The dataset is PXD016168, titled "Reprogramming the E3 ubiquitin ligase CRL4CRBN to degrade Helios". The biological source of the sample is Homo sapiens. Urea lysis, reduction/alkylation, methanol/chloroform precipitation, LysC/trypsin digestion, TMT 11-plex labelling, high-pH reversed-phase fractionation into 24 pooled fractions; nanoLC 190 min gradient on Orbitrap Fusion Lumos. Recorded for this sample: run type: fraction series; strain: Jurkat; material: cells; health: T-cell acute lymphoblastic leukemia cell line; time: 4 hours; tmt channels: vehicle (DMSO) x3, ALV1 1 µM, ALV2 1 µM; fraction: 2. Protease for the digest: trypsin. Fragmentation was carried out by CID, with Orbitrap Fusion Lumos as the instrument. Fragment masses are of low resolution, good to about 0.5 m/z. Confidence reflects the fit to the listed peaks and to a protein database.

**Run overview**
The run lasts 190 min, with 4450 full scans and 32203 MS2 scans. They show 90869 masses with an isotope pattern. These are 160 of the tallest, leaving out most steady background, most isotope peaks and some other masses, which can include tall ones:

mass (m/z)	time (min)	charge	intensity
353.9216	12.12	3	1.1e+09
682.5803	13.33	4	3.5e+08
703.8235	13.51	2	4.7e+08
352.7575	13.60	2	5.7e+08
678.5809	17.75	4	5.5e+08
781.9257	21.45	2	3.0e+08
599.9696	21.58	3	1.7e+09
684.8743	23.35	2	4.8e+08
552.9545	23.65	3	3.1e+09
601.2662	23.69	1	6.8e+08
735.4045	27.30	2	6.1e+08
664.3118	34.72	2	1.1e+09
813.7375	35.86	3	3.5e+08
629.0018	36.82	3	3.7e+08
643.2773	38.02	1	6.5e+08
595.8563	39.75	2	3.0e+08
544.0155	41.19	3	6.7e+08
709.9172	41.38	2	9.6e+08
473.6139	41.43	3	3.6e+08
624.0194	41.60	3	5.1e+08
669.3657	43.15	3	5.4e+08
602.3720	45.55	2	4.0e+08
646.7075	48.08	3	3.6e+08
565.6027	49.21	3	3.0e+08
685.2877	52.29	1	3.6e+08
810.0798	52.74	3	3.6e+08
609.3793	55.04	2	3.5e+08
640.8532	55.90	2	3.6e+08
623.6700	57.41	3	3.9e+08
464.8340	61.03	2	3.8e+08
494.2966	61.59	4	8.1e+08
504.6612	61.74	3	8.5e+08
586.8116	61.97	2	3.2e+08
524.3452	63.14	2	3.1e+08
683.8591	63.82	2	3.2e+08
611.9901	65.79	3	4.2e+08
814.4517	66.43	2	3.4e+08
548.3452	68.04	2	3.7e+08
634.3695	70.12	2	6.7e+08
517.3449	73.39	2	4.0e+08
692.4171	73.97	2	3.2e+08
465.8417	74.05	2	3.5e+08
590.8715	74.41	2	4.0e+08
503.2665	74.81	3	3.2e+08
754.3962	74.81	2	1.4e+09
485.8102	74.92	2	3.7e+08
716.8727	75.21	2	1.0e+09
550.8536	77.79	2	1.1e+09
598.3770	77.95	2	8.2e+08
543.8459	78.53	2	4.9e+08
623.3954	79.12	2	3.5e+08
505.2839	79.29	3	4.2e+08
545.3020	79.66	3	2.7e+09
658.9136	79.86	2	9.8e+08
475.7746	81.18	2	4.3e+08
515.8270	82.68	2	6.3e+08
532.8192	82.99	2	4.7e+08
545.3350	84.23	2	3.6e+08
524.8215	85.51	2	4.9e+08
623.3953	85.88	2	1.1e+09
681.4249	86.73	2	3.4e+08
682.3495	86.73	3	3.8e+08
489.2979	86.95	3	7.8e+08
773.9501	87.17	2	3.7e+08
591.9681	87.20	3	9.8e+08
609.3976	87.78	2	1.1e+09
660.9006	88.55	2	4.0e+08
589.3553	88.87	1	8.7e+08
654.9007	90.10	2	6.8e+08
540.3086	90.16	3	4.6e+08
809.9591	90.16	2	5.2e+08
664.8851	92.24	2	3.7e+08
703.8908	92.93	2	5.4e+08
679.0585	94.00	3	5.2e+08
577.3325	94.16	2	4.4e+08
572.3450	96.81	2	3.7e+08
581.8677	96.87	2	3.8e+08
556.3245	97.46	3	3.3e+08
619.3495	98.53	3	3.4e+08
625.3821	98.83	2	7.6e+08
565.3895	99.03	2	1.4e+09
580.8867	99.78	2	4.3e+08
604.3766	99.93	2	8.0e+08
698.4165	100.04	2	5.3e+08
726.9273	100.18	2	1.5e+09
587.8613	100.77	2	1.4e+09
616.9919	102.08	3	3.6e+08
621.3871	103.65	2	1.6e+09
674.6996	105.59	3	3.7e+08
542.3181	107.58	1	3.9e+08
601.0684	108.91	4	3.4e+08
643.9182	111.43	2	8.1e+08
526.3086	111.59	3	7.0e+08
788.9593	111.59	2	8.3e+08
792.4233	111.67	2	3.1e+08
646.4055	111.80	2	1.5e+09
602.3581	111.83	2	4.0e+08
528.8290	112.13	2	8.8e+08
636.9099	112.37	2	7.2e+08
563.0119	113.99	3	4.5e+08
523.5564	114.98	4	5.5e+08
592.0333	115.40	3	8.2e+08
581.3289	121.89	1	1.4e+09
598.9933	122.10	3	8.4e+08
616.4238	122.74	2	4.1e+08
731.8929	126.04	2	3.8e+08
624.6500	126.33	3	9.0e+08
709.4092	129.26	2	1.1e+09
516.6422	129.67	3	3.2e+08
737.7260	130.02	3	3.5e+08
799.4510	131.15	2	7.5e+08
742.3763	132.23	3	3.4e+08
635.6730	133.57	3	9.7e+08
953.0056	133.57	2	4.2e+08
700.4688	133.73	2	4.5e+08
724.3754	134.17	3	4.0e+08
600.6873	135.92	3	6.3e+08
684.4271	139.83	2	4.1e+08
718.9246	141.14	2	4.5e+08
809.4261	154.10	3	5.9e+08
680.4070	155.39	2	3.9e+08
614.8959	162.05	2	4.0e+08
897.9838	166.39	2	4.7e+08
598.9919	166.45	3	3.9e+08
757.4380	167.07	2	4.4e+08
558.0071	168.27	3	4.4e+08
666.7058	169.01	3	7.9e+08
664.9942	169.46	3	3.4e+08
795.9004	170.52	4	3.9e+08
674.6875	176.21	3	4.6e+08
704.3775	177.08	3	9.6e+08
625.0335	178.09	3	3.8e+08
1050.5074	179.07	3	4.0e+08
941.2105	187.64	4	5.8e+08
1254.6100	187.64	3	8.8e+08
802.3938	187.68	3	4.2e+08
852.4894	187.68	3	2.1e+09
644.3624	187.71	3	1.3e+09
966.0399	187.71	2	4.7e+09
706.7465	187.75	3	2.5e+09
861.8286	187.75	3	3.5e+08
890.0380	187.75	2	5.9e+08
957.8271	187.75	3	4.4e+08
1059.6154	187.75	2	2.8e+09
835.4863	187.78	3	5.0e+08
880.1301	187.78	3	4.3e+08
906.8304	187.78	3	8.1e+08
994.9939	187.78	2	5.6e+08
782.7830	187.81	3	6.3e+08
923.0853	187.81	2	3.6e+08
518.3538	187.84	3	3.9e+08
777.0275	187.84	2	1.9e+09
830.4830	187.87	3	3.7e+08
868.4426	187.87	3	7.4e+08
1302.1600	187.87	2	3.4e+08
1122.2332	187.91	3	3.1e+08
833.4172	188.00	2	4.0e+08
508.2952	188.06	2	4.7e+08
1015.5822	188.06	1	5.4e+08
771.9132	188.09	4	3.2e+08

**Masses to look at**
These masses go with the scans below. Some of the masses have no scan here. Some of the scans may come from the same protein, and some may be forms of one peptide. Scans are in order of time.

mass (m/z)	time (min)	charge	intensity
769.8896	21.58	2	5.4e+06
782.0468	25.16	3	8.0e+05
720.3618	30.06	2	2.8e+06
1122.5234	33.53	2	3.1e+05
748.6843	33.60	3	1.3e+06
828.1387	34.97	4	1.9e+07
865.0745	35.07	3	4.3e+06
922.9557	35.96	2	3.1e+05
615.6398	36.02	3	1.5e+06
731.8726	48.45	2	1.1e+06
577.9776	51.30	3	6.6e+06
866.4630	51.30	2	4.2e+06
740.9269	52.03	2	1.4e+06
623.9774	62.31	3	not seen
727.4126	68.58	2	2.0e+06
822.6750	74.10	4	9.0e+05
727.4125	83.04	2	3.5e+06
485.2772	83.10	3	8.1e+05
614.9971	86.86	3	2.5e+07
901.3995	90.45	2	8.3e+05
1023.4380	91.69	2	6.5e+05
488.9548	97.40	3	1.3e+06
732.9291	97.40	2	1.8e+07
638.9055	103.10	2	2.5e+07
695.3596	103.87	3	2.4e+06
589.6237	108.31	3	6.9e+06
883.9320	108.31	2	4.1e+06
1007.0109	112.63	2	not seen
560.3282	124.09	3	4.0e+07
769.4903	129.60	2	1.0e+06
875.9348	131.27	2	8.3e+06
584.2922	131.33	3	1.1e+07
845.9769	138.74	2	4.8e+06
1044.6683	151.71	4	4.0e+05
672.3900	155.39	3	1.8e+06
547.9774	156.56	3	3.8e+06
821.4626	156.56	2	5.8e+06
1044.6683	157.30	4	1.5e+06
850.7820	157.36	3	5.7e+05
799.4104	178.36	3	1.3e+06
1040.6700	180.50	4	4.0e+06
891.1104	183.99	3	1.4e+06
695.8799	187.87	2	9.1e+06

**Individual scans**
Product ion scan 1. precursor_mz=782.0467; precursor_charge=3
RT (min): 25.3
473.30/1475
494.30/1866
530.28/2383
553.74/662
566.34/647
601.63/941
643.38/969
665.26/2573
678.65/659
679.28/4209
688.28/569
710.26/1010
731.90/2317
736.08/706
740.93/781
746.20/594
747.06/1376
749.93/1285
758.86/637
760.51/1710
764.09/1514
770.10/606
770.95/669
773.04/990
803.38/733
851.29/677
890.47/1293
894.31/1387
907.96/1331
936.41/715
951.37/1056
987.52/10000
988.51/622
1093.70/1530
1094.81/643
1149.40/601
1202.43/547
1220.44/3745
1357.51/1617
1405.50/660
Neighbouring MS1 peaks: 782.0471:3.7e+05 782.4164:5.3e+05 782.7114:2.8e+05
Fragment assignments:
473.30 → y2 +PK[TMT6plex]
530.28 → y3 +G
643.38 → y4 +L
803.38 → y5 +C[Carbamidomethyl]
890.47 → y6 +S
987.52 → y7 +P
494.30 → y7 2+
894.31 → b5
951.37 → b6 +G
1149.40 → b8 +PT
1220.44 → b9 +A
1357.51 → b10 +H
851.29 → b13 2+ +PSC[Carbamidomethyl]
907.96 → b14 2+ +L
936.41 → b15 2+ +G
553.74 → y8-H2O 2+
688.28 → y11-H2O 2+
566.34 → b8-H2O 2+
1202.43 → b9-H2O
601.63 → b9-H2O 2+
679.28 → b10 2+ or b3
988.51 → y7 iso1
Top hit: [TMT6plex]-EC[Carbamidomethyl]C[Carbamidomethyl]SQGPTAHPSC[Carbamidomethyl]LGPK[TMT6plex]
P(correct): 99%
Alternatives: -
Source protein: Inactive tyrosine-protein kinase PRAG1 (PRAG1, Q86YV5)

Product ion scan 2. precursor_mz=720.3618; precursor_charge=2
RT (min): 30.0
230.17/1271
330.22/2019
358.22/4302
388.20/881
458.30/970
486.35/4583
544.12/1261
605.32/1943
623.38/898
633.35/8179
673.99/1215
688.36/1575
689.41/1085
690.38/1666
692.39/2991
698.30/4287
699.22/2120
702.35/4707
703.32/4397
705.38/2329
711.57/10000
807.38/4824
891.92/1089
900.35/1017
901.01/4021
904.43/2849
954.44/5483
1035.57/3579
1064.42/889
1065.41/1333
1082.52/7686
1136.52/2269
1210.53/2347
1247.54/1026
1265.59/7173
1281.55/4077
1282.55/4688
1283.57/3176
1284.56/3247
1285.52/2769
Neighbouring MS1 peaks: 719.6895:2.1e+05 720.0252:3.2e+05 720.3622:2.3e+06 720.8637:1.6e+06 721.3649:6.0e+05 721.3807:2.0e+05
Fragment assignments:
623.38 → y5
807.38 → y7 +SP
954.44 → y8 +F
1082.52 → y9 +Q
358.22 → b1 +[TMT6plex]-Q
486.35 → b2 +Q
633.35 → b3 +F
904.43 → b6 +SPS
1035.57 → b7 +M
1136.52 → b8 +T
1265.59 → b9 +E
388.20 → y3-NH3
1064.42 → y9-H2O
1065.41 → y9-NH3
702.35 → b4-H2O
1247.54 → b9-H2O
330.22 → a1
458.30 → a2
605.32 → a3
692.39 → a4
711.57 → parent-H2O 2+
Top hit: [TMT6plex]-QQFSPSMTER
P(correct): 99%
Alternatives: -
Source protein: E3 ubiquitin-protein ligase DTX3L (DTX3L, Q8TDB6)

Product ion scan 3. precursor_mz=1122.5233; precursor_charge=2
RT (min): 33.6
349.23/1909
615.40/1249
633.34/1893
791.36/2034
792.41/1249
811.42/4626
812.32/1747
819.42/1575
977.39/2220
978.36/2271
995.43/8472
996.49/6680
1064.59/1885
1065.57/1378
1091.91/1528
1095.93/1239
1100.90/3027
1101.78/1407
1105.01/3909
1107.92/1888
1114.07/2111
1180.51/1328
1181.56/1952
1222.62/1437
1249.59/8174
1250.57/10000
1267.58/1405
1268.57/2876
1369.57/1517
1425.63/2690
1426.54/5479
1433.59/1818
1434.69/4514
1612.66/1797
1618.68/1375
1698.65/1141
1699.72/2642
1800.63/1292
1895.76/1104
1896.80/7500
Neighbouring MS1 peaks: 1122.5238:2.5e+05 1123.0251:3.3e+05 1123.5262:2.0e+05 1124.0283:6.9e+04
Fragment assignments:
349.23 → y3 +SSR
811.42 → y7
995.43 → y9 +PS
1180.51 → y11 +GQ
1267.58 → y12 +S
1425.63 → y14 +GT
1698.65 → y16 +SW
633.34 → b5
819.42 → b6 +W
977.39 → b8 +GT
1064.59 → b9 +S
1249.59 → b11 +GQ
1433.59 → b13 +PS
1895.76 → b17
978.36 → y9-NH3
1250.57 → y12-NH3
615.40 → b5-H2O
791.36 → a6
812.32 → y7 iso1
996.49 → y9 iso1
1065.57 → b9 iso1
Top hit: [TMT6plex]-GGTTSWGTSGQPSPSYDSSR
P(correct): 90%
Alternatives: -
Source protein: Transcription factor 12 (TCF12, Q99081)

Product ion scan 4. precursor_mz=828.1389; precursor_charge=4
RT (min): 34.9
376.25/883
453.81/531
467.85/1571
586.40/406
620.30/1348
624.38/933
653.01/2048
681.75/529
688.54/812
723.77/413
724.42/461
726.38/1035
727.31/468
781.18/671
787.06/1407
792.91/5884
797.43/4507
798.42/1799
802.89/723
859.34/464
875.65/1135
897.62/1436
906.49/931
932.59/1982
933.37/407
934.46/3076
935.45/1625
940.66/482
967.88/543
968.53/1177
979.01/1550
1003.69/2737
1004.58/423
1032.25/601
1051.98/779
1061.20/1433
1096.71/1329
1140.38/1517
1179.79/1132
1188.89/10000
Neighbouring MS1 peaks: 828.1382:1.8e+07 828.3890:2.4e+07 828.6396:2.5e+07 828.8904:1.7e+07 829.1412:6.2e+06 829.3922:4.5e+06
Fragment assignments:
376.25 → y1 +K[TMT6plex]
620.30 → y3 +ED
624.38 → y9 2+
681.75 → y10 2+ +D
875.65 → y14 2+
932.59 → y15 2+ +N
967.88 → y16 2+ +A
1003.69 → y17 2+ +A
1061.20 → y18 2+ +D
1096.71 → y19 2+ +A
1140.38 → y20 2+ +S
1188.89 → y21 2+ +P
792.91 → y21 3+
726.38 → b4
797.43 → b5 +A
934.46 → b6 +H
467.85 → b6 2+
653.01 → b10 2+
688.54 → b11 2+ +A
723.77 → b12 2+ +A
781.18 → b13 2+ +N
1032.25 → b18 2+
897.62 → b24 3+
979.01 → b26 3+ +ED
1051.98 → y18-H2O 2+
906.49 → a6
727.31 → b4 iso1
798.42 → b5 iso1
935.45 → b6 iso1
Top hit: [TMT6plex]-DFYAAHPSADAANGSNEDRGEVADEDK[TMT6plex]
P(correct): 99%
Alternatives: -
Source protein: Polycomb complex protein BMI-1 (BMI1, P35226)

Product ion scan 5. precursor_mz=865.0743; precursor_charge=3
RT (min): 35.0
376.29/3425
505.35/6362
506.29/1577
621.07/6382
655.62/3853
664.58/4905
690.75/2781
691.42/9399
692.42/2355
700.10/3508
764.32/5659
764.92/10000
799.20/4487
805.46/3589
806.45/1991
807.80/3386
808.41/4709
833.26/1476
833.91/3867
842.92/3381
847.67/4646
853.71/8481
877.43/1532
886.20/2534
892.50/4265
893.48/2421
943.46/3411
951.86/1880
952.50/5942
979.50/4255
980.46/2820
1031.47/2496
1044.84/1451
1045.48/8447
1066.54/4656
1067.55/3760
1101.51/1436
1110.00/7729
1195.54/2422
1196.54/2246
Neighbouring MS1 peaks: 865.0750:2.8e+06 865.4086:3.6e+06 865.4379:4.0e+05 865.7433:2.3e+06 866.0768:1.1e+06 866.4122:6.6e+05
Fragment assignments:
376.29 → y1 +K[TMT6plex]
505.35 → y2 +E
691.42 → y3 +W
805.46 → y4 +N
892.50 → y5 +S
979.50 → y6 +S
1066.54 → y7 +S
1195.54 → y8 +E
799.20 → y12 2+
621.07 → b9 2+
664.58 → b10 2+ +S
700.10 → b11 2+ +A
764.32 → b12 2+ +E
807.80 → b13 2+ +S
951.86 → b16 2+ +SSN
1044.84 → b17 2+ +W
690.75 → b11-H2O 2+
506.29 → y2 iso1
692.42 → y3 iso1
806.45 → y4 iso1
893.48 → y5 iso1
980.46 → y6 iso1
1067.55 → y7 iso1
1196.54 → y8 iso1
Top hit: [TMT6plex]-LDHGEESNESAESSSNWEK[TMT6plex]
P(correct): 99%
Alternatives: -
Source protein: SWI/SNF-related matrix-associated actin-dependent regulator of chromatin subfamily A containing DEAD/H box 1 (SMARCAD1, Q9H4L7)

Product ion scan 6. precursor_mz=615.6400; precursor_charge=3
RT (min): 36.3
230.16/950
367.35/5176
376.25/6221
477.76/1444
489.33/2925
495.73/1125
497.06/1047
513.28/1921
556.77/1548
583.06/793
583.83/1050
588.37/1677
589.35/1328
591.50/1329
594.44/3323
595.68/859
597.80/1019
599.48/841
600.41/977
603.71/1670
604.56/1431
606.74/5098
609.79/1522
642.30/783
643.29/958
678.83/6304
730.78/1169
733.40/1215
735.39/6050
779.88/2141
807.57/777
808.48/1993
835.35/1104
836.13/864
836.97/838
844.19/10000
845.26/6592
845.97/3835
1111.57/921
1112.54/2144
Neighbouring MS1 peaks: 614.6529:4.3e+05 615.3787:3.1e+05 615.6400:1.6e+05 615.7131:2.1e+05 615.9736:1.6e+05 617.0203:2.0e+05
Fragment assignments:
376.25 → y1 +K[TMT6plex]
489.33 → y2 +L
733.40 → y4 +DE
367.35 → y4 2+
807.57 → b5
477.76 → b6 2+ +M[Oxidation]
513.28 → b7 2+ +A
1112.54 → b8 +S
556.77 → b8 2+
678.83 → b10 2+ +DE
600.41 → y3-H2O
609.79 → parent-H2O 3+
Top hit: [TMT6plex]-M[Oxidation]TAEEM[Oxidation]ASDELK[TMT6plex]
P(correct): 99%
Alternatives: -
Source protein: Transcription elongation factor A protein 1 (TCEA1, P23193)

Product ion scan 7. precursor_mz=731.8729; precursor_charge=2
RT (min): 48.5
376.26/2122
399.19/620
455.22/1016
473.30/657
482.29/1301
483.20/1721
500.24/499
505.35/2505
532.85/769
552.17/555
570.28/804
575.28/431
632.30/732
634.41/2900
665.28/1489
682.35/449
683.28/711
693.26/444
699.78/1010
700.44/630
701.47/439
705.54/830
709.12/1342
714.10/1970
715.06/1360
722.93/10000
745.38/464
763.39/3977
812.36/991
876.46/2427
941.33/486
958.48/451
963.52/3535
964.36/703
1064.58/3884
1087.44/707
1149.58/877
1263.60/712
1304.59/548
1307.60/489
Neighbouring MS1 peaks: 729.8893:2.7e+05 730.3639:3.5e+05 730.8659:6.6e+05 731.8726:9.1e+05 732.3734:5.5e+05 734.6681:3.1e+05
Fragment assignments:
376.26 → y1 +K[TMT6plex]
505.35 → y2 +E
634.41 → y3 +E
763.39 → y4 +E
876.46 → y5 +L
963.52 → y6 +S
1149.58 → y7 +W
575.28 → y7 2+
1263.60 → y8 +N
632.30 → y8 2+
500.24 → b4
700.44 → b6 +SL
958.48 → b8 +EE
1087.44 → b9 +E
745.38 → y4-H2O
473.30 → y6-H2O 2+
483.20 → b4-NH3
570.28 → b5-NH3
682.35 → b6-H2O
683.28 → b6-NH3
812.36 → b7-NH3
941.33 → b8-NH3
482.29 → b4-H2O or y6 2+
722.93 → parent-H2O 2+
964.36 → y6 iso1
Top hit: QANWSLEEEK[TMT6plex]
P(correct): 99%
Alternatives: -
Source protein: Abscission/NoCut checkpoint regulator (ZFYVE19, Q96K21)

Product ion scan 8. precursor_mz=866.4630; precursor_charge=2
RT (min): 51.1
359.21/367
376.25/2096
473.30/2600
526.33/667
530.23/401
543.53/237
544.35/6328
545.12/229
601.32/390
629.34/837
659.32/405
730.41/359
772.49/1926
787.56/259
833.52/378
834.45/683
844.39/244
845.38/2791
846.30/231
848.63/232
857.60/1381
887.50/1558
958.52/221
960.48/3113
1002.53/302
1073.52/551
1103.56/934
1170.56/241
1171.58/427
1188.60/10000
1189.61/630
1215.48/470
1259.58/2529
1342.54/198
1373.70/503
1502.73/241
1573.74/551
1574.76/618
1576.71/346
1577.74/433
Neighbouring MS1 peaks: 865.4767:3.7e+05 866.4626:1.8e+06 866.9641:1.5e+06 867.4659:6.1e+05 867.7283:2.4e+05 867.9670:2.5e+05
Fragment assignments:
376.25 → y1 +K[TMT6plex]
544.35 → y3 +AP
659.32 → y4 +D
772.49 → y5 +L
887.50 → y6 +D
1002.53 → y7 +D
1103.56 → y8 +T
1373.70 → y11 +NGV
530.23 → b3 +[TMT6plex]-ENG
629.34 → b4 +V
730.41 → b5 +T
845.38 → b6 +D
960.48 → b7 +D
1073.52 → b8 +L
1188.60 → b9 +D
526.33 → y3-H2O
1170.56 → b9-H2O
1171.58 → b9-NH3
601.32 → a4
473.30 → y2 or b2
1259.58 → b10 or y10
857.60 → parent-H2O 2+
846.30 → b6 iso1
1189.61 → b9 iso1
Top hit: [TMT6plex]-ENGVTDDLDAPK[TMT6plex]
P(correct): 99%
Alternatives: -
Source protein: ATP-dependent RNA helicase DDX50 (DDX50, Q9BQ39)

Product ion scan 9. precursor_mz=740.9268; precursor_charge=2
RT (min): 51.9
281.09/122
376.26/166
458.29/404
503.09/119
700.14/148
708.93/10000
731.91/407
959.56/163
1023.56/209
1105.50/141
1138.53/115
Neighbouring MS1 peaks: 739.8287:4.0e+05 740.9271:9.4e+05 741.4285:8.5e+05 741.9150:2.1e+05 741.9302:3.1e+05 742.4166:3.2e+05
Fragment assignments:
376.26 → y1 +K[TMT6plex]
1023.56 → y7
1138.53 → y8 +D
458.29 → b2 +[TMT6plex]-LD
1105.50 → b8
731.91 → parent-H2O 2+
Top hit: [TMT6plex]-LDQTM[Oxidation]SALK[TMT6plex]
P(correct): 90%
Alternatives: -
Source protein: SLAIN motif-containing protein 2 (SLAIN2, Q9P270)

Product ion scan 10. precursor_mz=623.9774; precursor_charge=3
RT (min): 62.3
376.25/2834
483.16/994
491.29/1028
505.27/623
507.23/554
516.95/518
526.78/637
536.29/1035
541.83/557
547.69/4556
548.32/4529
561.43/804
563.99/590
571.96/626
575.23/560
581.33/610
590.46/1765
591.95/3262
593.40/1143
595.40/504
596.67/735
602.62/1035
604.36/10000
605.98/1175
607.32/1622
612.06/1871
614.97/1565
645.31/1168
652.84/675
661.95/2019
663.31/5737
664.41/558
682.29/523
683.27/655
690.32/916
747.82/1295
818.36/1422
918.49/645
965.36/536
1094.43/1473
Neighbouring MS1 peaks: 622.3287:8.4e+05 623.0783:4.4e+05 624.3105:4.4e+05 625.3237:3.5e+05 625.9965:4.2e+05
Fragment assignments:
376.25 → y1 +K[TMT6plex]
491.29 → y2 +D
548.32 → y3 +G
663.31 → y4 +D
526.78 → y7 2+ +M[Oxidation]EI
818.36 → b6
965.36 → b7 +M[Oxidation]
483.16 → b7 2+
1094.43 → b8 +E
547.69 → b8 2+
604.36 → b9 2+ +I
661.95 → b10 2+ +D
690.32 → b11 2+ +G
747.82 → b12 2+ +D
645.31 → y4-H2O
595.40 → b9-H2O 2+
652.84 → b10-H2O 2+
664.41 → y4 iso1
Top hit: [TMT6plex]-DDGSTLM[Oxidation]EIDGDK[TMT6plex]
P(correct): 99%
Alternatives: -
Source protein: Actin-like protein 6A (ACTL6A, O96019)

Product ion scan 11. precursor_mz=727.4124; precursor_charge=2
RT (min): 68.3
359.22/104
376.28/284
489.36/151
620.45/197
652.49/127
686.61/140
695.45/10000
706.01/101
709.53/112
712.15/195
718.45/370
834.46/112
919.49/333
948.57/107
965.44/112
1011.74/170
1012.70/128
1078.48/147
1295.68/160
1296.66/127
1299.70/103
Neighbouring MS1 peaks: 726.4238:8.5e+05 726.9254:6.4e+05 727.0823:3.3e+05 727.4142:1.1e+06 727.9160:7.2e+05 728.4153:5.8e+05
Fragment assignments:
376.28 → y1 +K[TMT6plex]
489.36 → y2 +L
620.45 → y3 +M
834.46 → b5
965.44 → b6 +M
718.45 → parent-H2O 2+
Top hit: [TMT6plex]-EM[Oxidation]SQLMLK[TMT6plex]
P(correct): 90%
Alternatives: -
Source protein: SWI/SNF-related matrix-associated actin-dependent regulator of chromatin subfamily A containing DEAD/H box 1 (SMARCAD1, Q9H4L7)

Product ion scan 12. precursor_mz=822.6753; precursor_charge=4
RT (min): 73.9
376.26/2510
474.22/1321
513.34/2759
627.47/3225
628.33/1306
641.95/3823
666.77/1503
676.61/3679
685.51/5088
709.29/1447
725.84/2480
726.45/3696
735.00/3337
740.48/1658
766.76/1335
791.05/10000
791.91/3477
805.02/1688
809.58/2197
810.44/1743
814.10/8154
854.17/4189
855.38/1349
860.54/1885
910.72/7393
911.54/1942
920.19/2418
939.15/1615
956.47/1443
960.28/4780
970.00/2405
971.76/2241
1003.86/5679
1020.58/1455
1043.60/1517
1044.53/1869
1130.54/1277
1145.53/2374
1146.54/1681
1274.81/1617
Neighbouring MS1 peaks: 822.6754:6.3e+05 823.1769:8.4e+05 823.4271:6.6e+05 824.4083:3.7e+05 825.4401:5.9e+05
Fragment assignments:
376.26 → y1 +K[TMT6plex]
513.34 → y2 +H
627.47 → y3 +N
740.48 → y4 +L
1043.60 → y7 +STD
1130.54 → y8 +S
666.77 → y10 2+ +TT
854.17 → y14 2+
910.72 → y15 2+ +L
960.28 → y16 2+ +V
1003.86 → y17 2+ +S
939.15 → y25 3+
474.22 → b2 +[TMT6plex]-ED
860.54 → b6
1145.53 → b9 +NGN
641.95 → b10 2+ +H
685.51 → b11 2+ +S
735.00 → b12 2+ +V
1274.81 → b23 2+
920.19 → b16-H2O 2+
956.47 → y6 or b7-H2O
628.33 → y3 iso1
1146.54 → b9 iso1
Top hit: [TMT6plex]-EDSVSLNGNHSVLSSTVTTSSTDLNHK[TMT6plex]
P(correct): 99%
Alternatives: -
Source protein: Transcription factor 12 (TCF12, Q99081)

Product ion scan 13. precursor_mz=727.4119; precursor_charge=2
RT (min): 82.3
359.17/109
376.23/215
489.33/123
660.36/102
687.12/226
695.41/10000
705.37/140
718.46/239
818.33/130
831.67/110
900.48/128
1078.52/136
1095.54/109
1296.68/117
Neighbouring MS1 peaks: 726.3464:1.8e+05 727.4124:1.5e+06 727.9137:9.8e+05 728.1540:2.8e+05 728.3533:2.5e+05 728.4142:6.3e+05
Fragment assignments:
376.23 → y1 +K[TMT6plex]
489.33 → y2 +L
705.37 → b4
818.33 → b5 +L
687.12 → b4-H2O
718.46 → parent-H2O 2+
Top hit: [TMT6plex]-EMSQLM[Oxidation]LK[TMT6plex]
P(correct): 90%
Alternatives: -
Source protein: SWI/SNF-related matrix-associated actin-dependent regulator of chromatin subfamily A containing DEAD/H box 1 (SMARCAD1, Q9H4L7)

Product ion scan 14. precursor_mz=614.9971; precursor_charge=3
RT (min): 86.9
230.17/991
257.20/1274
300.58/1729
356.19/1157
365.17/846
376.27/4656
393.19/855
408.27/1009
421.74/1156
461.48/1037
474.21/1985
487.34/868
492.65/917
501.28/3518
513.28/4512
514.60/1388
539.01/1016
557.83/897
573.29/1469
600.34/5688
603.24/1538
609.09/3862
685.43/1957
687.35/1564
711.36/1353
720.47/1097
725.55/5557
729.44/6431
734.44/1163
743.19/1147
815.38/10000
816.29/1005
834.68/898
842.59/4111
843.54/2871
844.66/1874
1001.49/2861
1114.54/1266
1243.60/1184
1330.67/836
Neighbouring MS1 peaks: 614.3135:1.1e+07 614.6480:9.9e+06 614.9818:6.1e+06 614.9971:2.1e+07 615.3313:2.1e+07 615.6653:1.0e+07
Fragment assignments:
376.27 → y1 +K[TMT6plex]
513.28 → y2 +H
257.20 → y2 2+
600.34 → y3 +S
300.58 → y3 2+
729.44 → y4 +E
365.17 → y4 2+
842.59 → y5 +L
421.74 → y5 2+
514.60 → y6 2+ +W
685.43 → y9 2+ +VNQ
743.19 → y10 2+ +D
474.21 → b2 +[TMT6plex]-ED
573.29 → b3 +V
687.35 → b4 +N
815.38 → b5 +Q
408.27 → b5 2+
1001.49 → b6 +W
501.28 → b6 2+
1114.54 → b7 +L
557.83 → b7 2+
1243.60 → b8 +E
1330.67 → b9 +S
734.44 → b10 2+ +H
711.36 → y4-H2O
725.55 → b10-H2O 2+
609.09 → parent-H2O 3+
816.29 → b5 iso1
843.54 → y5 iso1
Top hit: [TMT6plex]-EDVNQWLESHK[TMT6plex]
P(correct): 99%
Alternatives: -
Source protein: Sterile alpha motif domain-containing protein 9 (SAMD9, Q5K651)

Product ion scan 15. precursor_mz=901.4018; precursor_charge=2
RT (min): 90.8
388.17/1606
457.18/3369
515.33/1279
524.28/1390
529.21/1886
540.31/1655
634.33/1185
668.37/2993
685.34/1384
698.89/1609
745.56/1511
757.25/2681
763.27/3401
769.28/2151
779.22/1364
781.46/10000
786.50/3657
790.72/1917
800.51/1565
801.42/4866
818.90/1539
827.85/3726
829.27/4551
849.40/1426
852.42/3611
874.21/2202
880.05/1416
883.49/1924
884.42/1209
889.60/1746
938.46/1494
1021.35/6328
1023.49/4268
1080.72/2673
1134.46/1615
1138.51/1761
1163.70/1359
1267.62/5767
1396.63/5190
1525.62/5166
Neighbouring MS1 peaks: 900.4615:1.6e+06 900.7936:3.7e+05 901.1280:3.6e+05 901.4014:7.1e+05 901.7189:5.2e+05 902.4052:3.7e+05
Fragment assignments:
779.22 → y6
1021.35 → y8 +NQ
1134.46 → y9 +I
540.31 → b2 +[TMT6plex]-YF
668.37 → b3 +Q
781.46 → b4 +I
1023.49 → b6 +NQ
1138.51 → b7 +D
1267.62 → b8 +E
1396.63 → b9 +E
1525.62 → b10 +E
388.17 → y3-H2O
Top hit: [TMT6plex]-YFQINQDEEEEE
P(correct): 99%
Alternatives: -
Source protein: Large ribosomal subunit protein eL22 (RPL22, P35268)

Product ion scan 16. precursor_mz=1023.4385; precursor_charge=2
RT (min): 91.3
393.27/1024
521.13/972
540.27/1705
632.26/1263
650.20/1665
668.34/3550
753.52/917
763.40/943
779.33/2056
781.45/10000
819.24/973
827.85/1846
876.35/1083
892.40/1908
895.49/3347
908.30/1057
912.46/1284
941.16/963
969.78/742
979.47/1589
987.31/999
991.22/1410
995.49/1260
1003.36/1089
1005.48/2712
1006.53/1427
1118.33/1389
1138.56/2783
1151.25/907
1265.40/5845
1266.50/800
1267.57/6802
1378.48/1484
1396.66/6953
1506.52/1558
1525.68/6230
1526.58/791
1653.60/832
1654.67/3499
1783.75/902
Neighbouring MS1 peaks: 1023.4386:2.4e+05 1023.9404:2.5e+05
Against scan 15, this peptide measures about 244.07 Da heavier. Shared peaks include that scan's b2, b3, b4, b7, b8, b9 and b10. Shifted by that mass: that scan's y8 to 1265.40 (y10 here), y9 to 1378.48 (y11 here).
Fragment assignments:
521.13 → y4
650.20 → y5 +E
779.33 → y6 +E
908.30 → y7 +E
1151.25 → y9 +QD
1265.40 → y10 +N
1378.48 → y11 +I
1506.52 → y12 +Q
1653.60 → y13 +F
393.27 → b1 +[TMT6plex]-Y
540.27 → b2 +F
668.34 → b3 +Q
781.45 → b4 +I
895.49 → b5 +N
1138.56 → b7 +QD
1267.57 → b8 +E
1396.66 → b9 +E
1525.68 → b10 +E
1654.67 → b11 +E
1783.75 → b12 +E
632.26 → y5-H2O
763.40 → b4-H2O
1005.48 → b6-H2O
753.52 → a4
995.49 → a6
1266.50 → y10 iso1
1526.58 → b10 iso1
Top hit: [TMT6plex]-YFQINQDEEEEEDE
P(correct): 99%
Alternatives: -
Source protein: Large ribosomal subunit protein eL22 (RPL22, P35268)

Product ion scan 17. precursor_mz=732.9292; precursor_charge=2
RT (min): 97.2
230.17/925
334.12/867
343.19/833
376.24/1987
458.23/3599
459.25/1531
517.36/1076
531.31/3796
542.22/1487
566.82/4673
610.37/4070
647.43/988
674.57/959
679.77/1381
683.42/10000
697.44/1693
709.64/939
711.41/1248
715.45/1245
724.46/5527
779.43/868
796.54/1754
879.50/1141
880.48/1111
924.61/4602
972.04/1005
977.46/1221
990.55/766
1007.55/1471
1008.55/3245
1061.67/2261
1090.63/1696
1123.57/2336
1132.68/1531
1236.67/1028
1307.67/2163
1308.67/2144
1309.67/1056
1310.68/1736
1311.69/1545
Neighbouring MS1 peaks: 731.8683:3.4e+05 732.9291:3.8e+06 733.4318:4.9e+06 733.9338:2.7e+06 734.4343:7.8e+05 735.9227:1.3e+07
Relative to scan 9, this peptide measures about 16.00 Da lighter. Recurring here: scan 9's b2 and y1. Shifted by that mass: scan 9's y7 to 1007.55.
Fragment assignments:
376.24 → y1 +K[TMT6plex]
647.43 → y4 +SAL
879.50 → y6 +TM
1007.55 → y7 +Q
343.19 → b1 +[TMT6plex]-L
458.23 → b2 +D
542.22 → y3-H2O
990.55 → y7-NH3
459.25 → b2 iso1
Top hit: [TMT6plex]-LDQTMSALK[TMT6plex]
P(correct): 90%
Alternatives: -
Source protein: SLAIN motif-containing protein 2 (SLAIN2, Q9P270)

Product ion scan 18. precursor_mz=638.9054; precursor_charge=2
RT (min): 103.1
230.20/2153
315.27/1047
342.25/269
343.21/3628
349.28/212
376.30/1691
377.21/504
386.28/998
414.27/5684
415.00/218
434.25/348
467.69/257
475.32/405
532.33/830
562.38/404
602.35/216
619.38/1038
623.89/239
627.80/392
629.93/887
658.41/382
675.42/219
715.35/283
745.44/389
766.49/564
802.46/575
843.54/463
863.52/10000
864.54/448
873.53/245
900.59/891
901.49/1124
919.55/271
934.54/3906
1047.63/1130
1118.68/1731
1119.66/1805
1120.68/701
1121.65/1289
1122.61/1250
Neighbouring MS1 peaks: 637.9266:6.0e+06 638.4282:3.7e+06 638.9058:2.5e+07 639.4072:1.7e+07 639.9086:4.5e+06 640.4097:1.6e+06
Fragment assignments:
376.30 → y1 +K[TMT6plex]
475.32 → y2 +V
532.33 → y3 +G
619.38 → y4 +S
766.49 → y5 +F
863.52 → y6 +P
934.54 → y7 +A
467.69 → y7 2+
343.21 → b1 +[TMT6plex]-L
414.27 → b2 +A
658.41 → b4 +PF
745.44 → b5 +S
802.46 → b6 +G
901.49 → b7 +V
602.35 → y4-NH3
315.27 → a1
386.28 → a2
873.53 → a7
629.93 → parent-H2O 2+
377.21 → y1 iso1
864.54 → y6 iso1
Top hit: [TMT6plex]-LAPFSGVK[TMT6plex]
P(correct): 99%
Alternatives: -
Source protein: Nuclear receptor corepressor 2 (NCOR2, Q9Y618)

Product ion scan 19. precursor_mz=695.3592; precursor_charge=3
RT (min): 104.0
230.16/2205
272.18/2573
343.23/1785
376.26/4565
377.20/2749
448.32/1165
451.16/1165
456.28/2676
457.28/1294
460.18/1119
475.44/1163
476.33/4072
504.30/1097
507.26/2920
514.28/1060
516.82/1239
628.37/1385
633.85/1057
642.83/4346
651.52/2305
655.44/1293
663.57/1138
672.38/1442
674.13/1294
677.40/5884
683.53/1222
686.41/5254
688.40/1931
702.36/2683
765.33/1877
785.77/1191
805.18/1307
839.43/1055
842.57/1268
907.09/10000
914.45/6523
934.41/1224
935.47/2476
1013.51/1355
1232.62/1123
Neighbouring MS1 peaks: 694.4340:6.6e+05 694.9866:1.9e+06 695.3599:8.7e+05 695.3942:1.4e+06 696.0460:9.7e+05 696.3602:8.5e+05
Fragment assignments:
272.18 → y2 +PR
514.28 → y4 +LE
628.37 → y5 +N
765.33 → y6 +H
935.47 → y8 +GL
633.85 → y11 2+ +TMV
655.44 → b4
785.77 → b12 2+
842.57 → b13 2+ +L
907.09 → b14 2+ +E
651.52 → b10-H2O 2+
839.43 → y15-NH3 2+ or y15-H2O 2+
Top hit: [TMT6plex]-C[Carbamidomethyl]PPAYTMVGLHNLEPR
P(correct): 99%
Alternatives: -
Source protein: Inactive tyrosine-protein kinase PRAG1 (PRAG1, Q86YV5)

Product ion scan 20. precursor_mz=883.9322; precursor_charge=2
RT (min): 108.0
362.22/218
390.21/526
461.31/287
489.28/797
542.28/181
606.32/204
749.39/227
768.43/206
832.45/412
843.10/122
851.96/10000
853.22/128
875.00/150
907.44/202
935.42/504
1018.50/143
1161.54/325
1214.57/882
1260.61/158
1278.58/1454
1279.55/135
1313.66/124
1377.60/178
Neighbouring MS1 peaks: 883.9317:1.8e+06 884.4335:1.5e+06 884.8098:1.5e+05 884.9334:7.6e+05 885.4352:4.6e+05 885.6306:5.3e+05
Fragment assignments:
606.32 → y5
832.45 → y7 +PE
1018.50 → y8 +W
1278.58 → y10 +PY
390.21 → b1 +[TMT6plex]-C[Carbamidomethyl]
489.28 → b2 +V
749.39 → b4 +PY
935.42 → b5 +W
1161.54 → b7 +PE
362.22 → a1
461.31 → a2
907.44 → a5
1279.55 → y10 iso1
Top hit: [TMT6plex]-C[Carbamidomethyl]VPYWPEVGM[Oxidation]QR
P(correct): 99%
Alternatives: -
Source protein: Tyrosine-protein phosphatase non-receptor type 6 (PTPN6, P29350)

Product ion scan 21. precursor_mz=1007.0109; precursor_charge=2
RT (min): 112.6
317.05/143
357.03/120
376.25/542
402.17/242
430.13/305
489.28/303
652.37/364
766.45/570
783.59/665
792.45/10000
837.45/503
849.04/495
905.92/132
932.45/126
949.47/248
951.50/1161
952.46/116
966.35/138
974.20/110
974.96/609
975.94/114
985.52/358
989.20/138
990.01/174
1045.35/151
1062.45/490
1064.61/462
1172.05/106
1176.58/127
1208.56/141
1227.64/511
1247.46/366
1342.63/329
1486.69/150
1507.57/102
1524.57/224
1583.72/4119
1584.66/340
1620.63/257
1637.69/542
Fragment assignments:
376.25 → y1 +K[TMT6plex]
489.28 → y2 +I
652.37 → y3 +Y
766.45 → y4 +N
837.45 → y5 +A
951.50 → y6 +N
1064.61 → y7 +I
1227.64 → y8 +Y
1342.63 → y9 +D
1583.72 → y12 +PGS
792.45 → y12 2+
849.04 → y13 2+ +I
317.05 → b3 +DSN
430.13 → b4 +I
1062.45 → b10
1247.46 → b12 +NA
1524.57 → b14 +NY
1637.69 → b15 +I
783.59 → y12-H2O 2+
1045.35 → b10-NH3
1507.57 → b14-NH3
1620.63 → b15-NH3
402.17 → a4
952.46 → y6 iso1
1584.66 → y12 iso1
Top hit: DSNIPGSDYINANYIK[TMT6plex]
P(correct): 99%
Alternatives: -
Source protein: Tyrosine-protein phosphatase non-receptor type 6 (PTPN6, P29350)

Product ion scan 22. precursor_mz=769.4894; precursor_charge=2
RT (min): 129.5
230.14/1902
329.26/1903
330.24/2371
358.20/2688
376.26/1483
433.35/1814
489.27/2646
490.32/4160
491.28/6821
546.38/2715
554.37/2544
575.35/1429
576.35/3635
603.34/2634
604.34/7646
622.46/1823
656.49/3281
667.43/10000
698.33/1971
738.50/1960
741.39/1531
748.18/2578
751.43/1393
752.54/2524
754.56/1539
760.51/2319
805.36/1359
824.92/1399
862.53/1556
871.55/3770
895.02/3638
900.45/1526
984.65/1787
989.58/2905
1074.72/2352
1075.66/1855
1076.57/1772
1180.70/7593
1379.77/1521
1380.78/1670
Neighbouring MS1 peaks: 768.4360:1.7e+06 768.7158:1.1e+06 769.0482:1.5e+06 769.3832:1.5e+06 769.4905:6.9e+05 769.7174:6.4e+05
Fragment assignments:
376.26 → y1 +K[TMT6plex]
433.35 → y2 +G
546.38 → y3 +L
871.55 → y6 +VPE
984.65 → y7 +I
1180.70 → y9 +PV
358.20 → b2 +[TMT6plex]-GA
554.37 → b4 +PV
667.43 → b5 +I
330.24 → a2
738.50 → a6
760.51 → parent-H2O 2+
Top hit: [TMT6plex]-GAPVIVPELGK[TMT6plex]
P(correct): 99%
Alternatives: -
Source protein: Nuclear receptor corepressor 2 (NCOR2, Q9Y618)

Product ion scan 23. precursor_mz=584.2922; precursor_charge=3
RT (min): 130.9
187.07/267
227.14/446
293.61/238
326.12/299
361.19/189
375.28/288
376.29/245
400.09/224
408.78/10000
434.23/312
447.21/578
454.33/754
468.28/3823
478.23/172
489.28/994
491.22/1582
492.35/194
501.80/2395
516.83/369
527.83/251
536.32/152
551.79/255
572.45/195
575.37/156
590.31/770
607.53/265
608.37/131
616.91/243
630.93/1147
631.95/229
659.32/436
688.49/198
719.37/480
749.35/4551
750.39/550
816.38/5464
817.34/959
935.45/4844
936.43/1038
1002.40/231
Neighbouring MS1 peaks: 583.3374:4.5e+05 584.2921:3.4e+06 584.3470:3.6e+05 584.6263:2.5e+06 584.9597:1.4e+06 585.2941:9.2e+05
Compared with scan 20, the neutral mass is about 16.00 Da lighter. The peaks in common include that scan's b2, b4 and b5. Shifted by that mass: that scan's y5 to 590.31, y7 to 816.38, y8 to 1002.40.
Fragment assignments:
434.23 → y3 +MQR
491.22 → y4 +G
590.31 → y5 +V
719.37 → y6 +E
816.38 → y7 +P
408.78 → y7 2+
1002.40 → y8 +W
501.80 → y8 2+
489.28 → b2 +[TMT6plex]-C[Carbamidomethyl]V
749.35 → b4 +PY
935.45 → b5 +W
468.28 → b5 2+
516.83 → b6 2+ +P
630.93 → b8 2+ +EV
659.32 → b9 2+ +G
492.35 → y4 iso1
750.39 → b4 iso1
817.34 → y7 iso1
936.43 → b5 iso1
Top hit: [TMT6plex]-C[Carbamidomethyl]VPYWPEVGMQR
P(correct): 99%
Alternatives: -
Source protein: Tyrosine-protein phosphatase non-receptor type 6 (PTPN6, P29350)

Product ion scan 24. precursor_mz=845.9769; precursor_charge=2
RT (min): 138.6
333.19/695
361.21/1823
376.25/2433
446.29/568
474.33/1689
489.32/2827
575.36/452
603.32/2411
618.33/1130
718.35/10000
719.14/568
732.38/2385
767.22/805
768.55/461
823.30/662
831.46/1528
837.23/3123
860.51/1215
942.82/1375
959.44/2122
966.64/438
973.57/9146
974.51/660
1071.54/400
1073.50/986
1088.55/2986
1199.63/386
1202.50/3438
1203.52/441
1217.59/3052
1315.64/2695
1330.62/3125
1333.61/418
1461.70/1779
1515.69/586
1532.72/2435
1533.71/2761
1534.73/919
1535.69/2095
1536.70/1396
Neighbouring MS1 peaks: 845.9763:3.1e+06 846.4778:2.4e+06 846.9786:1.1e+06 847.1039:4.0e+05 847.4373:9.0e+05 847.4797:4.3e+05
Fragment assignments:
376.25 → y1 +K[TMT6plex]
489.32 → y2 +L
618.33 → y3 +E
732.38 → y4 +N
860.51 → y5 +Q
973.57 → y6 +L
1088.55 → y7 +D
1217.59 → y8 +E
1330.62 → y9 +I
361.21 → b1 +[TMT6plex]-M
474.33 → b2 +I
603.32 → b3 +E
718.35 → b4 +D
831.46 → b5 +L
959.44 → b6 +Q
1073.50 → b7 +N
1202.50 → b8 +E
1315.64 → b9 +L
1071.54 → y7-NH3
1199.63 → y8-H2O
333.19 → a1
446.29 → a2
575.36 → a3
837.23 → parent-H2O 2+
974.51 → y6 iso1
1203.52 → b8 iso1
Top hit: [TMT6plex]-MIEDLQNELK[TMT6plex]
P(correct): 99%
Alternatives: -
Source protein: Structural maintenance of chromosomes protein 5 (SMC5, Q8IY18)

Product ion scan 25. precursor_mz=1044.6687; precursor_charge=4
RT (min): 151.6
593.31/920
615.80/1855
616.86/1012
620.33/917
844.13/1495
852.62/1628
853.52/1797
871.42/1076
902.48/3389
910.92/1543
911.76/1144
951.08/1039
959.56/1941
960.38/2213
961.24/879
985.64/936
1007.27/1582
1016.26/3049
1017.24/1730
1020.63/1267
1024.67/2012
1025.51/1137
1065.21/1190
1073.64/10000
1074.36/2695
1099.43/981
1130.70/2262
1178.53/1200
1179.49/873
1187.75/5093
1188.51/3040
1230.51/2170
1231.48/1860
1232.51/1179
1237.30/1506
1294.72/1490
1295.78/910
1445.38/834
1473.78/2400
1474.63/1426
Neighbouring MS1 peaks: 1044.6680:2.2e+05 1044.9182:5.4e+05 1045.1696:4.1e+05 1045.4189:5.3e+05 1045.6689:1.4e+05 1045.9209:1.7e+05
Fragment assignments:
620.33 → y3 +DEK[TMT6plex]
902.48 → y5 +S[Phospho]D
910.92 → y14 2+
960.38 → y15 2+ +V
1073.64 → y17 2+ +PE
1187.75 → y19 2+ +DL
1237.30 → y20 2+ +V
1294.72 → y21 2+ +D
1473.78 → y25 2+
593.31 → b3 +[TMT6plex]-FSE
871.42 → b5 +M[Oxidation]M
1099.43 → b7 +NN
1230.51 → b8 +M
1016.26 → b16 2+
853.52 → y13 2+ or b5-H2O
1024.67 → y17-H3PO4 2+ or y16 2+
1178.53 → b19 2+ or y19-H2O 2+
1445.38 → y24 2+ or y10-NH3
1231.48 → b8 iso1
Top hit: [TMT6plex]-FSEM[Oxidation]MNNMGGDEDVDLPEVDGADDDSQDS[Phospho]DDEK[TMT6plex]
P(correct): 50%
Alternatives: [TMT6plex]-FSEMM[Oxidation]NNMGGDEDVDLPEVDGADDDSQDS[Phospho]DDEK[TMT6plex] (35%); [TMT6plex]-FSEMM[Oxidation]NNMGGDEDVDLPEVDGADDDS[Phospho]QDSDDEK[TMT6plex] (10%)
Same sequence; the site is what is uncertain.
Source protein: Prostaglandin E synthase 3 (PTGES3, Q15185)

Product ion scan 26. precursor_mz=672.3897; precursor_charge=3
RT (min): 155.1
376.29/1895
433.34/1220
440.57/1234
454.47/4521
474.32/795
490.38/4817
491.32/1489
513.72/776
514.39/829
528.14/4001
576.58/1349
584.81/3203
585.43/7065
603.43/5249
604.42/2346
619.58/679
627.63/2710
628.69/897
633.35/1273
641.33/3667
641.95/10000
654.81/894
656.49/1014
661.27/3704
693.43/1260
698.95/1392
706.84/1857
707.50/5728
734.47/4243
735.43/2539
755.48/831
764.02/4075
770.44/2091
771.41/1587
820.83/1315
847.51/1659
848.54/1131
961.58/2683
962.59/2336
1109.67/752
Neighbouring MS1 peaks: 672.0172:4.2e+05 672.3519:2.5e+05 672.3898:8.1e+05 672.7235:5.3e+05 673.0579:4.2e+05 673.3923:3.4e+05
Fragment assignments:
376.29 → y1 +K[TMT6plex]
490.38 → y2 +N
603.43 → y3 +I
734.47 → y4 +M
847.51 → y5 +L
961.58 → y6 +N
656.49 → b4
770.44 → b5 +N
454.47 → b6 2+ +H
528.14 → b7 2+ +F
584.81 → b8 2+ +N
641.33 → b9 2+ +L
706.84 → b10 2+ +M
491.32 → y2 iso1
604.42 → y3 iso1
735.43 → y4 iso1
848.54 → y5 iso1
Top hit: [TMT6plex]-EALINHFNLMINK[TMT6plex]
P(correct): 99%
Alternatives: -
Source protein: Sterile alpha motif domain-containing protein 9 (SAMD9, Q5K651)

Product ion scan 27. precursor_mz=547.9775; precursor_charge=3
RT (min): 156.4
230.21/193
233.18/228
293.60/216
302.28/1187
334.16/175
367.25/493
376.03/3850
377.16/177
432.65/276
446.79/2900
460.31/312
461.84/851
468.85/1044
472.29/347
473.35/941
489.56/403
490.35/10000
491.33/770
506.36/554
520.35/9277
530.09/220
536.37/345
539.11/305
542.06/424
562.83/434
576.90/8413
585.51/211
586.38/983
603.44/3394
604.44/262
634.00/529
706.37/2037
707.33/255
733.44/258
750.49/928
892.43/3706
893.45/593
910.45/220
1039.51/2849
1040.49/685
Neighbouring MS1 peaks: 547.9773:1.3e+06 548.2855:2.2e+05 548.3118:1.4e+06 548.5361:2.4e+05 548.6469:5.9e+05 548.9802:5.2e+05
Fragment assignments:
490.35 → y2 +NK[TMT6plex]
603.44 → y3 +I
302.28 → y3 2+
750.49 → y4 +F
376.03 → y4 2+
468.85 → y5 2+ +W
706.37 → b4
892.43 → b5 +W
446.79 → b5 2+
1039.51 → b6 +F
520.35 → b6 2+
576.90 → b7 2+ +I
634.00 → b8 2+ +N
473.35 → y2-NH3
733.44 → y4-NH3
491.33 → y2 iso1
604.44 → y3 iso1
707.33 → b4 iso1
893.45 → b5 iso1
1040.49 → b6 iso1
Top hit: [TMT6plex]-NQSFWFINK[TMT6plex]
P(correct): 99%
Alternatives: -
Source protein: Structural maintenance of chromosomes protein 5 (SMC5, Q8IY18)

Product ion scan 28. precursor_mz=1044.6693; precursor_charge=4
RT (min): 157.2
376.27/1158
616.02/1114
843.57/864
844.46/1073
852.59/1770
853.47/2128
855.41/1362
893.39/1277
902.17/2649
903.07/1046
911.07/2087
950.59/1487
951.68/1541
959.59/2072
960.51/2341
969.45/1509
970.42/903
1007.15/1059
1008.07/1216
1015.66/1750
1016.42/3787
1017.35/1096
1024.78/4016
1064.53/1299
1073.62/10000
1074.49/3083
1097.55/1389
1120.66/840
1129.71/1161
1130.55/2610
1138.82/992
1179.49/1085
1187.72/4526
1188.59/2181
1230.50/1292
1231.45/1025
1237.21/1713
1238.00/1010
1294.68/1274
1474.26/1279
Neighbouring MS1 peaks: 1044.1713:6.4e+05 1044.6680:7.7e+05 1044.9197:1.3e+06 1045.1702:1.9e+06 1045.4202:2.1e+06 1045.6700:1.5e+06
Fragment assignments:
376.27 → y1 +K[TMT6plex]
853.47 → y13 2+
911.07 → y14 2+ +D
960.51 → y15 2+ +V
1024.78 → y16 2+ +E
1073.62 → y17 2+ +P
1187.72 → y19 2+ +DL
1237.21 → y20 2+ +V
1294.68 → y21 2+ +D
855.41 → b5
969.45 → b6 +N
1230.50 → b8 +NM[Oxidation]
959.59 → b15 2+
1016.42 → b16 2+ +L
1138.82 → y19-H3PO4 2+
1007.15 → b16-H2O 2+
1064.53 → b17 2+ or y17-H2O 2+
970.42 → b6 iso1
1231.45 → b8 iso1
Top hit: [TMT6plex]-FSEMMNNM[Oxidation]GGDEDVDLPEVDGADDDSQDS[Phospho]DDEK[TMT6plex]
P(correct): 65%
Alternatives: [TMT6plex]-FSEMMNNM[Oxidation]GGDEDVDLPEVDGADDDS[Phospho]QDSDDEK[TMT6plex] (5%); [TMT6plex]-FSEM[Oxidation]MNNMGGDEDVDLPEVDGADDDSQDS[Phospho]DDEK[TMT6plex] (5%); [TMT6plex]-FSEMM[Oxidation]NNMGGDEDVDLPEVDGADDDSQDS[Phospho]DDEK[TMT6plex] (5%)
Same sequence; the site is what is uncertain.
Source protein: Prostaglandin E synthase 3 (PTGES3, Q15185), if the peptide is right

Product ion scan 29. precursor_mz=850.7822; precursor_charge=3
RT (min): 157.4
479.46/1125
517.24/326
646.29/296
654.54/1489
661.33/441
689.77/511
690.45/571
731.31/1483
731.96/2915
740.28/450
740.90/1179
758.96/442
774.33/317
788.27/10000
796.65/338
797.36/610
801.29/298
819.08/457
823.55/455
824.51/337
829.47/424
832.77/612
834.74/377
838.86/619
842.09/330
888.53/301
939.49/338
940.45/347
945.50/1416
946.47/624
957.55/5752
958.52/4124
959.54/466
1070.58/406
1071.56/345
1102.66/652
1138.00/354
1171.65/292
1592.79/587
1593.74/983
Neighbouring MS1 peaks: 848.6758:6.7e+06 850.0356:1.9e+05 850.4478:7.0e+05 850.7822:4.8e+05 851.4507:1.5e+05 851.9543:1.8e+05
Fragment assignments: no assignments
Top hit: unknown

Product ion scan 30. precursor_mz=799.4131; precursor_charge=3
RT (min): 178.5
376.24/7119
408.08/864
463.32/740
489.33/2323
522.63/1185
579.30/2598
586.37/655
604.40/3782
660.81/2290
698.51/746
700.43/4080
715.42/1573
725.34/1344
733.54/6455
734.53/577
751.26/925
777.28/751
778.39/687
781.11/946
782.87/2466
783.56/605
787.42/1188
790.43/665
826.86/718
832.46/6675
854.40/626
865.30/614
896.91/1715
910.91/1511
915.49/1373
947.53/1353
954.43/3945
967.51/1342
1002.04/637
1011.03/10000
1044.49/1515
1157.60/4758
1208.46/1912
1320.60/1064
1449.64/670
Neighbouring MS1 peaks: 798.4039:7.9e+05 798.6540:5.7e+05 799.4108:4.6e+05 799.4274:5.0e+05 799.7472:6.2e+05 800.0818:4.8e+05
Fragment assignments:
376.24 → y1 +K[TMT6plex]
489.33 → y2 +L
604.40 → y3 +D
733.54 → y4 +E
832.46 → y5 +V
947.53 → y6 +D
700.43 → b4
787.42 → b5 +S
915.49 → b6 +Q
1044.49 → b7 +E
1157.60 → b8 +I
579.30 → b8 2+
1320.60 → b9 +Y
660.81 → b9 2+
1449.64 → b10 +E
725.34 → b10 2+
782.87 → b11 2+ +D
896.91 → b13 2+ +VE
954.43 → b14 2+ +D
1011.03 → b15 2+ +L
586.37 → y3-H2O
715.42 → y4-H2O
1002.04 → b15-H2O 2+
734.53 → y4 iso1
Top hit: [TMT6plex]-QENVSQEIYEDVEDLK[TMT6plex]
P(correct): 99%
Alternatives: -
Source protein: Cilia- and flagella-associated protein 97 (CFAP97, Q9P2B7)

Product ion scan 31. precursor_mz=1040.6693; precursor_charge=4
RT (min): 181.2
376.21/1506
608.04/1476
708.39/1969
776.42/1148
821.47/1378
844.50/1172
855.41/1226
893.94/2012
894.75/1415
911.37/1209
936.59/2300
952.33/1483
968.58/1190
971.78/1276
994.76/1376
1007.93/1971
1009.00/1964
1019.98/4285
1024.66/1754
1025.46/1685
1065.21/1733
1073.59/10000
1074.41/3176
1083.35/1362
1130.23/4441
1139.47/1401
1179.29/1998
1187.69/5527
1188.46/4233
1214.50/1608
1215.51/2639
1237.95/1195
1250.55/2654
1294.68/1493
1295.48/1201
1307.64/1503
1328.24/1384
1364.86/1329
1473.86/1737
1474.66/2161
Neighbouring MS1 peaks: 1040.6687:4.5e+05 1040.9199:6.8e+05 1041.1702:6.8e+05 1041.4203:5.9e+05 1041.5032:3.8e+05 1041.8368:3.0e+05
Fragment assignments:
376.21 → y1 +K[TMT6plex]
1073.59 → y17 2+
1130.23 → y18 2+ +L
1187.69 → y19 2+ +D
1294.68 → y21 2+ +DV
1473.86 → y25 2+
855.41 → b5
1083.35 → b7 +NN
1214.50 → b8 +M
893.94 → b14 2+
1007.93 → b16 2+ +DL
1215.51 → y8-NH3
952.33 → b6-NH3
844.50 → b13 2+ or y13-H2O 2+
1024.66 → y17-H3PO4 2+ or y16 2+
Top hit: [TMT6plex]-FSEMMNNMGGDEDVDLPEVDGADDDSQDS[Phospho]DDEK[TMT6plex]
P(correct): 45%
Alternatives: [TMT6plex]-FSEMMNNMGGDEDVDLPEVDGADDDS[Phospho]QDSDDEK[TMT6plex] (35%)
Same sequence; the site is what is uncertain.
Source protein: Prostaglandin E synthase 3 (PTGES3, Q15185), if the peptide is right

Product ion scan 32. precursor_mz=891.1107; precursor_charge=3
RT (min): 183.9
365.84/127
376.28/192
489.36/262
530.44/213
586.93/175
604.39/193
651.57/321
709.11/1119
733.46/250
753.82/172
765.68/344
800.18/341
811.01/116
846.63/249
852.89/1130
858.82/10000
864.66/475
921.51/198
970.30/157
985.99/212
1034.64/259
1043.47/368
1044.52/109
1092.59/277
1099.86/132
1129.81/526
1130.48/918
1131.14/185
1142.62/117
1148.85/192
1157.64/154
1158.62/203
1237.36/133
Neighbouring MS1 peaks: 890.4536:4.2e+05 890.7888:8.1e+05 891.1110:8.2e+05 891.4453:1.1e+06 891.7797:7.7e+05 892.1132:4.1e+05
Fragment assignments:
376.28 → y1 +K[TMT6plex]
489.36 → y2 +L
604.39 → y3 +D
733.46 → y4 +E
846.63 → y5 +L
530.44 → b7 2+
651.57 → b9 2+ +LE
709.11 → b10 2+ +D
765.68 → b11 2+ +L
1034.64 → b15 2+
1157.64 → y8-H3PO4
800.18 → b12-H3PO4 2+
864.66 → b13-H3PO4 2+
1043.47 → b16-H3PO4 2+
858.82 → parent-H3PO4 3+
Top hit: [TMT6plex]-RNDDISELEDLS[Phospho]ELEDLK[TMT6plex]
P(correct): 98%
Alternatives: -
Source protein: SWI/SNF-related matrix-associated actin-dependent regulator of chromatin subfamily A containing DEAD/H box 1 (SMARCAD1, Q9H4L7)

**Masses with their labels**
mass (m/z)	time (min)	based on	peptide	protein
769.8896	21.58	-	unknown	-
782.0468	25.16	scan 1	[TMT6plex]-EC[Carbamidomethyl]C[Carbamidomethyl]SQGPTAHPSC[Carbamidomethyl]LGPK[TMT6plex]	PRAG1
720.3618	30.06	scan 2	[TMT6plex]-QQFSPSMTER	DTX3L
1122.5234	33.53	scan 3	[TMT6plex]-GGTTSWGTSGQPSPSYDSSR	TCF12
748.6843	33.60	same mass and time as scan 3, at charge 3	[TMT6plex]-GGTTSWGTSGQPSPSYDSSR	TCF12
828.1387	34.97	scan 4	[TMT6plex]-DFYAAHPSADAANGSNEDRGEVADEDK[TMT6plex]	BMI1
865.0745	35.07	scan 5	[TMT6plex]-LDHGEESNESAESSSNWEK[TMT6plex]	SMARCAD1
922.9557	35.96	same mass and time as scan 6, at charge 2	[TMT6plex]-M[Oxidation]TAEEM[Oxidation]ASDELK[TMT6plex]	TCEA1
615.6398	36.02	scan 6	[TMT6plex]-M[Oxidation]TAEEM[Oxidation]ASDELK[TMT6plex]	TCEA1
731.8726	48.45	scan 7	QANWSLEEEK[TMT6plex]	ZFYVE19
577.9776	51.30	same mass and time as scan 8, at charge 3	[TMT6plex]-ENGVTDDLDAPK[TMT6plex]	DDX50
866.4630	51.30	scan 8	[TMT6plex]-ENGVTDDLDAPK[TMT6plex]	DDX50
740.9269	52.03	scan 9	[TMT6plex]-LDQTM[Oxidation]SALK[TMT6plex]	SLAIN2
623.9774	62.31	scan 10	[TMT6plex]-DDGSTLM[Oxidation]EIDGDK[TMT6plex]	ACTL6A
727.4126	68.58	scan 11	[TMT6plex]-EM[Oxidation]SQLMLK[TMT6plex]	SMARCAD1
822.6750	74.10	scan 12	[TMT6plex]-EDSVSLNGNHSVLSSTVTTSSTDLNHK[TMT6plex]	TCF12
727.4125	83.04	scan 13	[TMT6plex]-EMSQLM[Oxidation]LK[TMT6plex]	SMARCAD1
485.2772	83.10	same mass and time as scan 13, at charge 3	[TMT6plex]-EMSQLM[Oxidation]LK[TMT6plex]	SMARCAD1
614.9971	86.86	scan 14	[TMT6plex]-EDVNQWLESHK[TMT6plex]	SAMD9
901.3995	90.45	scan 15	[TMT6plex]-YFQINQDEEEEE	RPL22
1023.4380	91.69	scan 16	[TMT6plex]-YFQINQDEEEEEDE	RPL22
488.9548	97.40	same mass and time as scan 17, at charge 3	[TMT6plex]-LDQTMSALK[TMT6plex]	SLAIN2
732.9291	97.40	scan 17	[TMT6plex]-LDQTMSALK[TMT6plex]	SLAIN2
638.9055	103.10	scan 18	[TMT6plex]-LAPFSGVK[TMT6plex]	NCOR2
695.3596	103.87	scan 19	[TMT6plex]-C[Carbamidomethyl]PPAYTMVGLHNLEPR	PRAG1
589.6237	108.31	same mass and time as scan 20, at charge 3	[TMT6plex]-C[Carbamidomethyl]VPYWPEVGM[Oxidation]QR	PTPN6
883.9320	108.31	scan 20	[TMT6plex]-C[Carbamidomethyl]VPYWPEVGM[Oxidation]QR	PTPN6
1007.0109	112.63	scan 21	DSNIPGSDYINANYIK[TMT6plex]	PTPN6
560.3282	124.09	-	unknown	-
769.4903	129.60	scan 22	[TMT6plex]-GAPVIVPELGK[TMT6plex]	NCOR2
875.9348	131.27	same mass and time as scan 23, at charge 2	[TMT6plex]-C[Carbamidomethyl]VPYWPEVGMQR	PTPN6
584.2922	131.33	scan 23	[TMT6plex]-C[Carbamidomethyl]VPYWPEVGMQR	PTPN6
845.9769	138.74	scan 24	[TMT6plex]-MIEDLQNELK[TMT6plex]	SMC5
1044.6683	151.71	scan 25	[TMT6plex]-FSEM[Oxidation]MNNMGGDEDVDLPEVDGADDDSQDS[Phospho]DDEK[TMT6plex] (site uncertain)	PTGES3
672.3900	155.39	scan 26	[TMT6plex]-EALINHFNLMINK[TMT6plex]	SAMD9
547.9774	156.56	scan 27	[TMT6plex]-NQSFWFINK[TMT6plex]	SMC5
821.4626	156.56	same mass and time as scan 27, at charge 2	[TMT6plex]-NQSFWFINK[TMT6plex]	SMC5
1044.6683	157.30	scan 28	[TMT6plex]-FSEMMNNM[Oxidation]GGDEDVDLPEVDGADDDSQDS[Phospho]DDEK[TMT6plex] (uncertain)	PTGES3, if the peptide is right
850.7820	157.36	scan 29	unknown	-
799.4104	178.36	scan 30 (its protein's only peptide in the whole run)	[TMT6plex]-QENVSQEIYEDVEDLK[TMT6plex]	CFAP97 (rests on one peptide)
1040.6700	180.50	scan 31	[TMT6plex]-FSEMMNNMGGDEDVDLPEVDGADDDSQDS[Phospho]DDEK[TMT6plex] (only a guess)	PTGES3, if the peptide is right
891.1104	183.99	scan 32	[TMT6plex]-RNDDISELEDLS[Phospho]ELEDLK[TMT6plex]	SMARCAD1
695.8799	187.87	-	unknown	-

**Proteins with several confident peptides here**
- Scans 1 and 19: 2 peptides of Inactive tyrosine-protein kinase PRAG1 (PRAG1, Q86YV5). These scans cover residues 155-170 and 310-326 of its 1406 residues.
- Scans 3 and 12: 2 peptides of Transcription factor 12 (TCF12, Q99081). These scans cover residues 55-74 and 471-497 of its 682 residues.
- Scans 5, 11, 13 and 32: 3 peptides of SWI/SNF-related matrix-associated actin-dependent regulator of chromatin subfamily A containing DEAD/H box 1 (SMARCAD1, Q9H4L7). These scans cover residues 141-158, 233-251 and 799-806 of its 1026 residues.
- Scans 14 and 26: 2 peptides of Sterile alpha motif domain-containing protein 9 (SAMD9, Q5K651). These scans cover residues 17-27 and 258-270 of its 1589 residues.
- Scans 15 and 16: 2 peptides of Large ribosomal subunit protein eL22 (RPL22, P35268). These scans cover residues 114-127 of its 128 residues.
- Scans 18 and 22: 2 peptides of Nuclear receptor corepressor 2 (NCOR2, Q9Y618). These scans cover residues 1161-1168 and 1525-1535 of its 2514 residues.
- Scans 20, 21 and 23: 2 peptides of Tyrosine-protein phosphatase non-receptor type 6 (PTPN6, P29350). These scans cover residues 293-308 and 361-372 of its 595 residues.
- Scans 24 and 27: 2 peptides of Structural maintenance of chromosomes protein 5 (SMC5, Q8IY18). These scans cover residues 145-153 and 379-388 of its 1101 residues.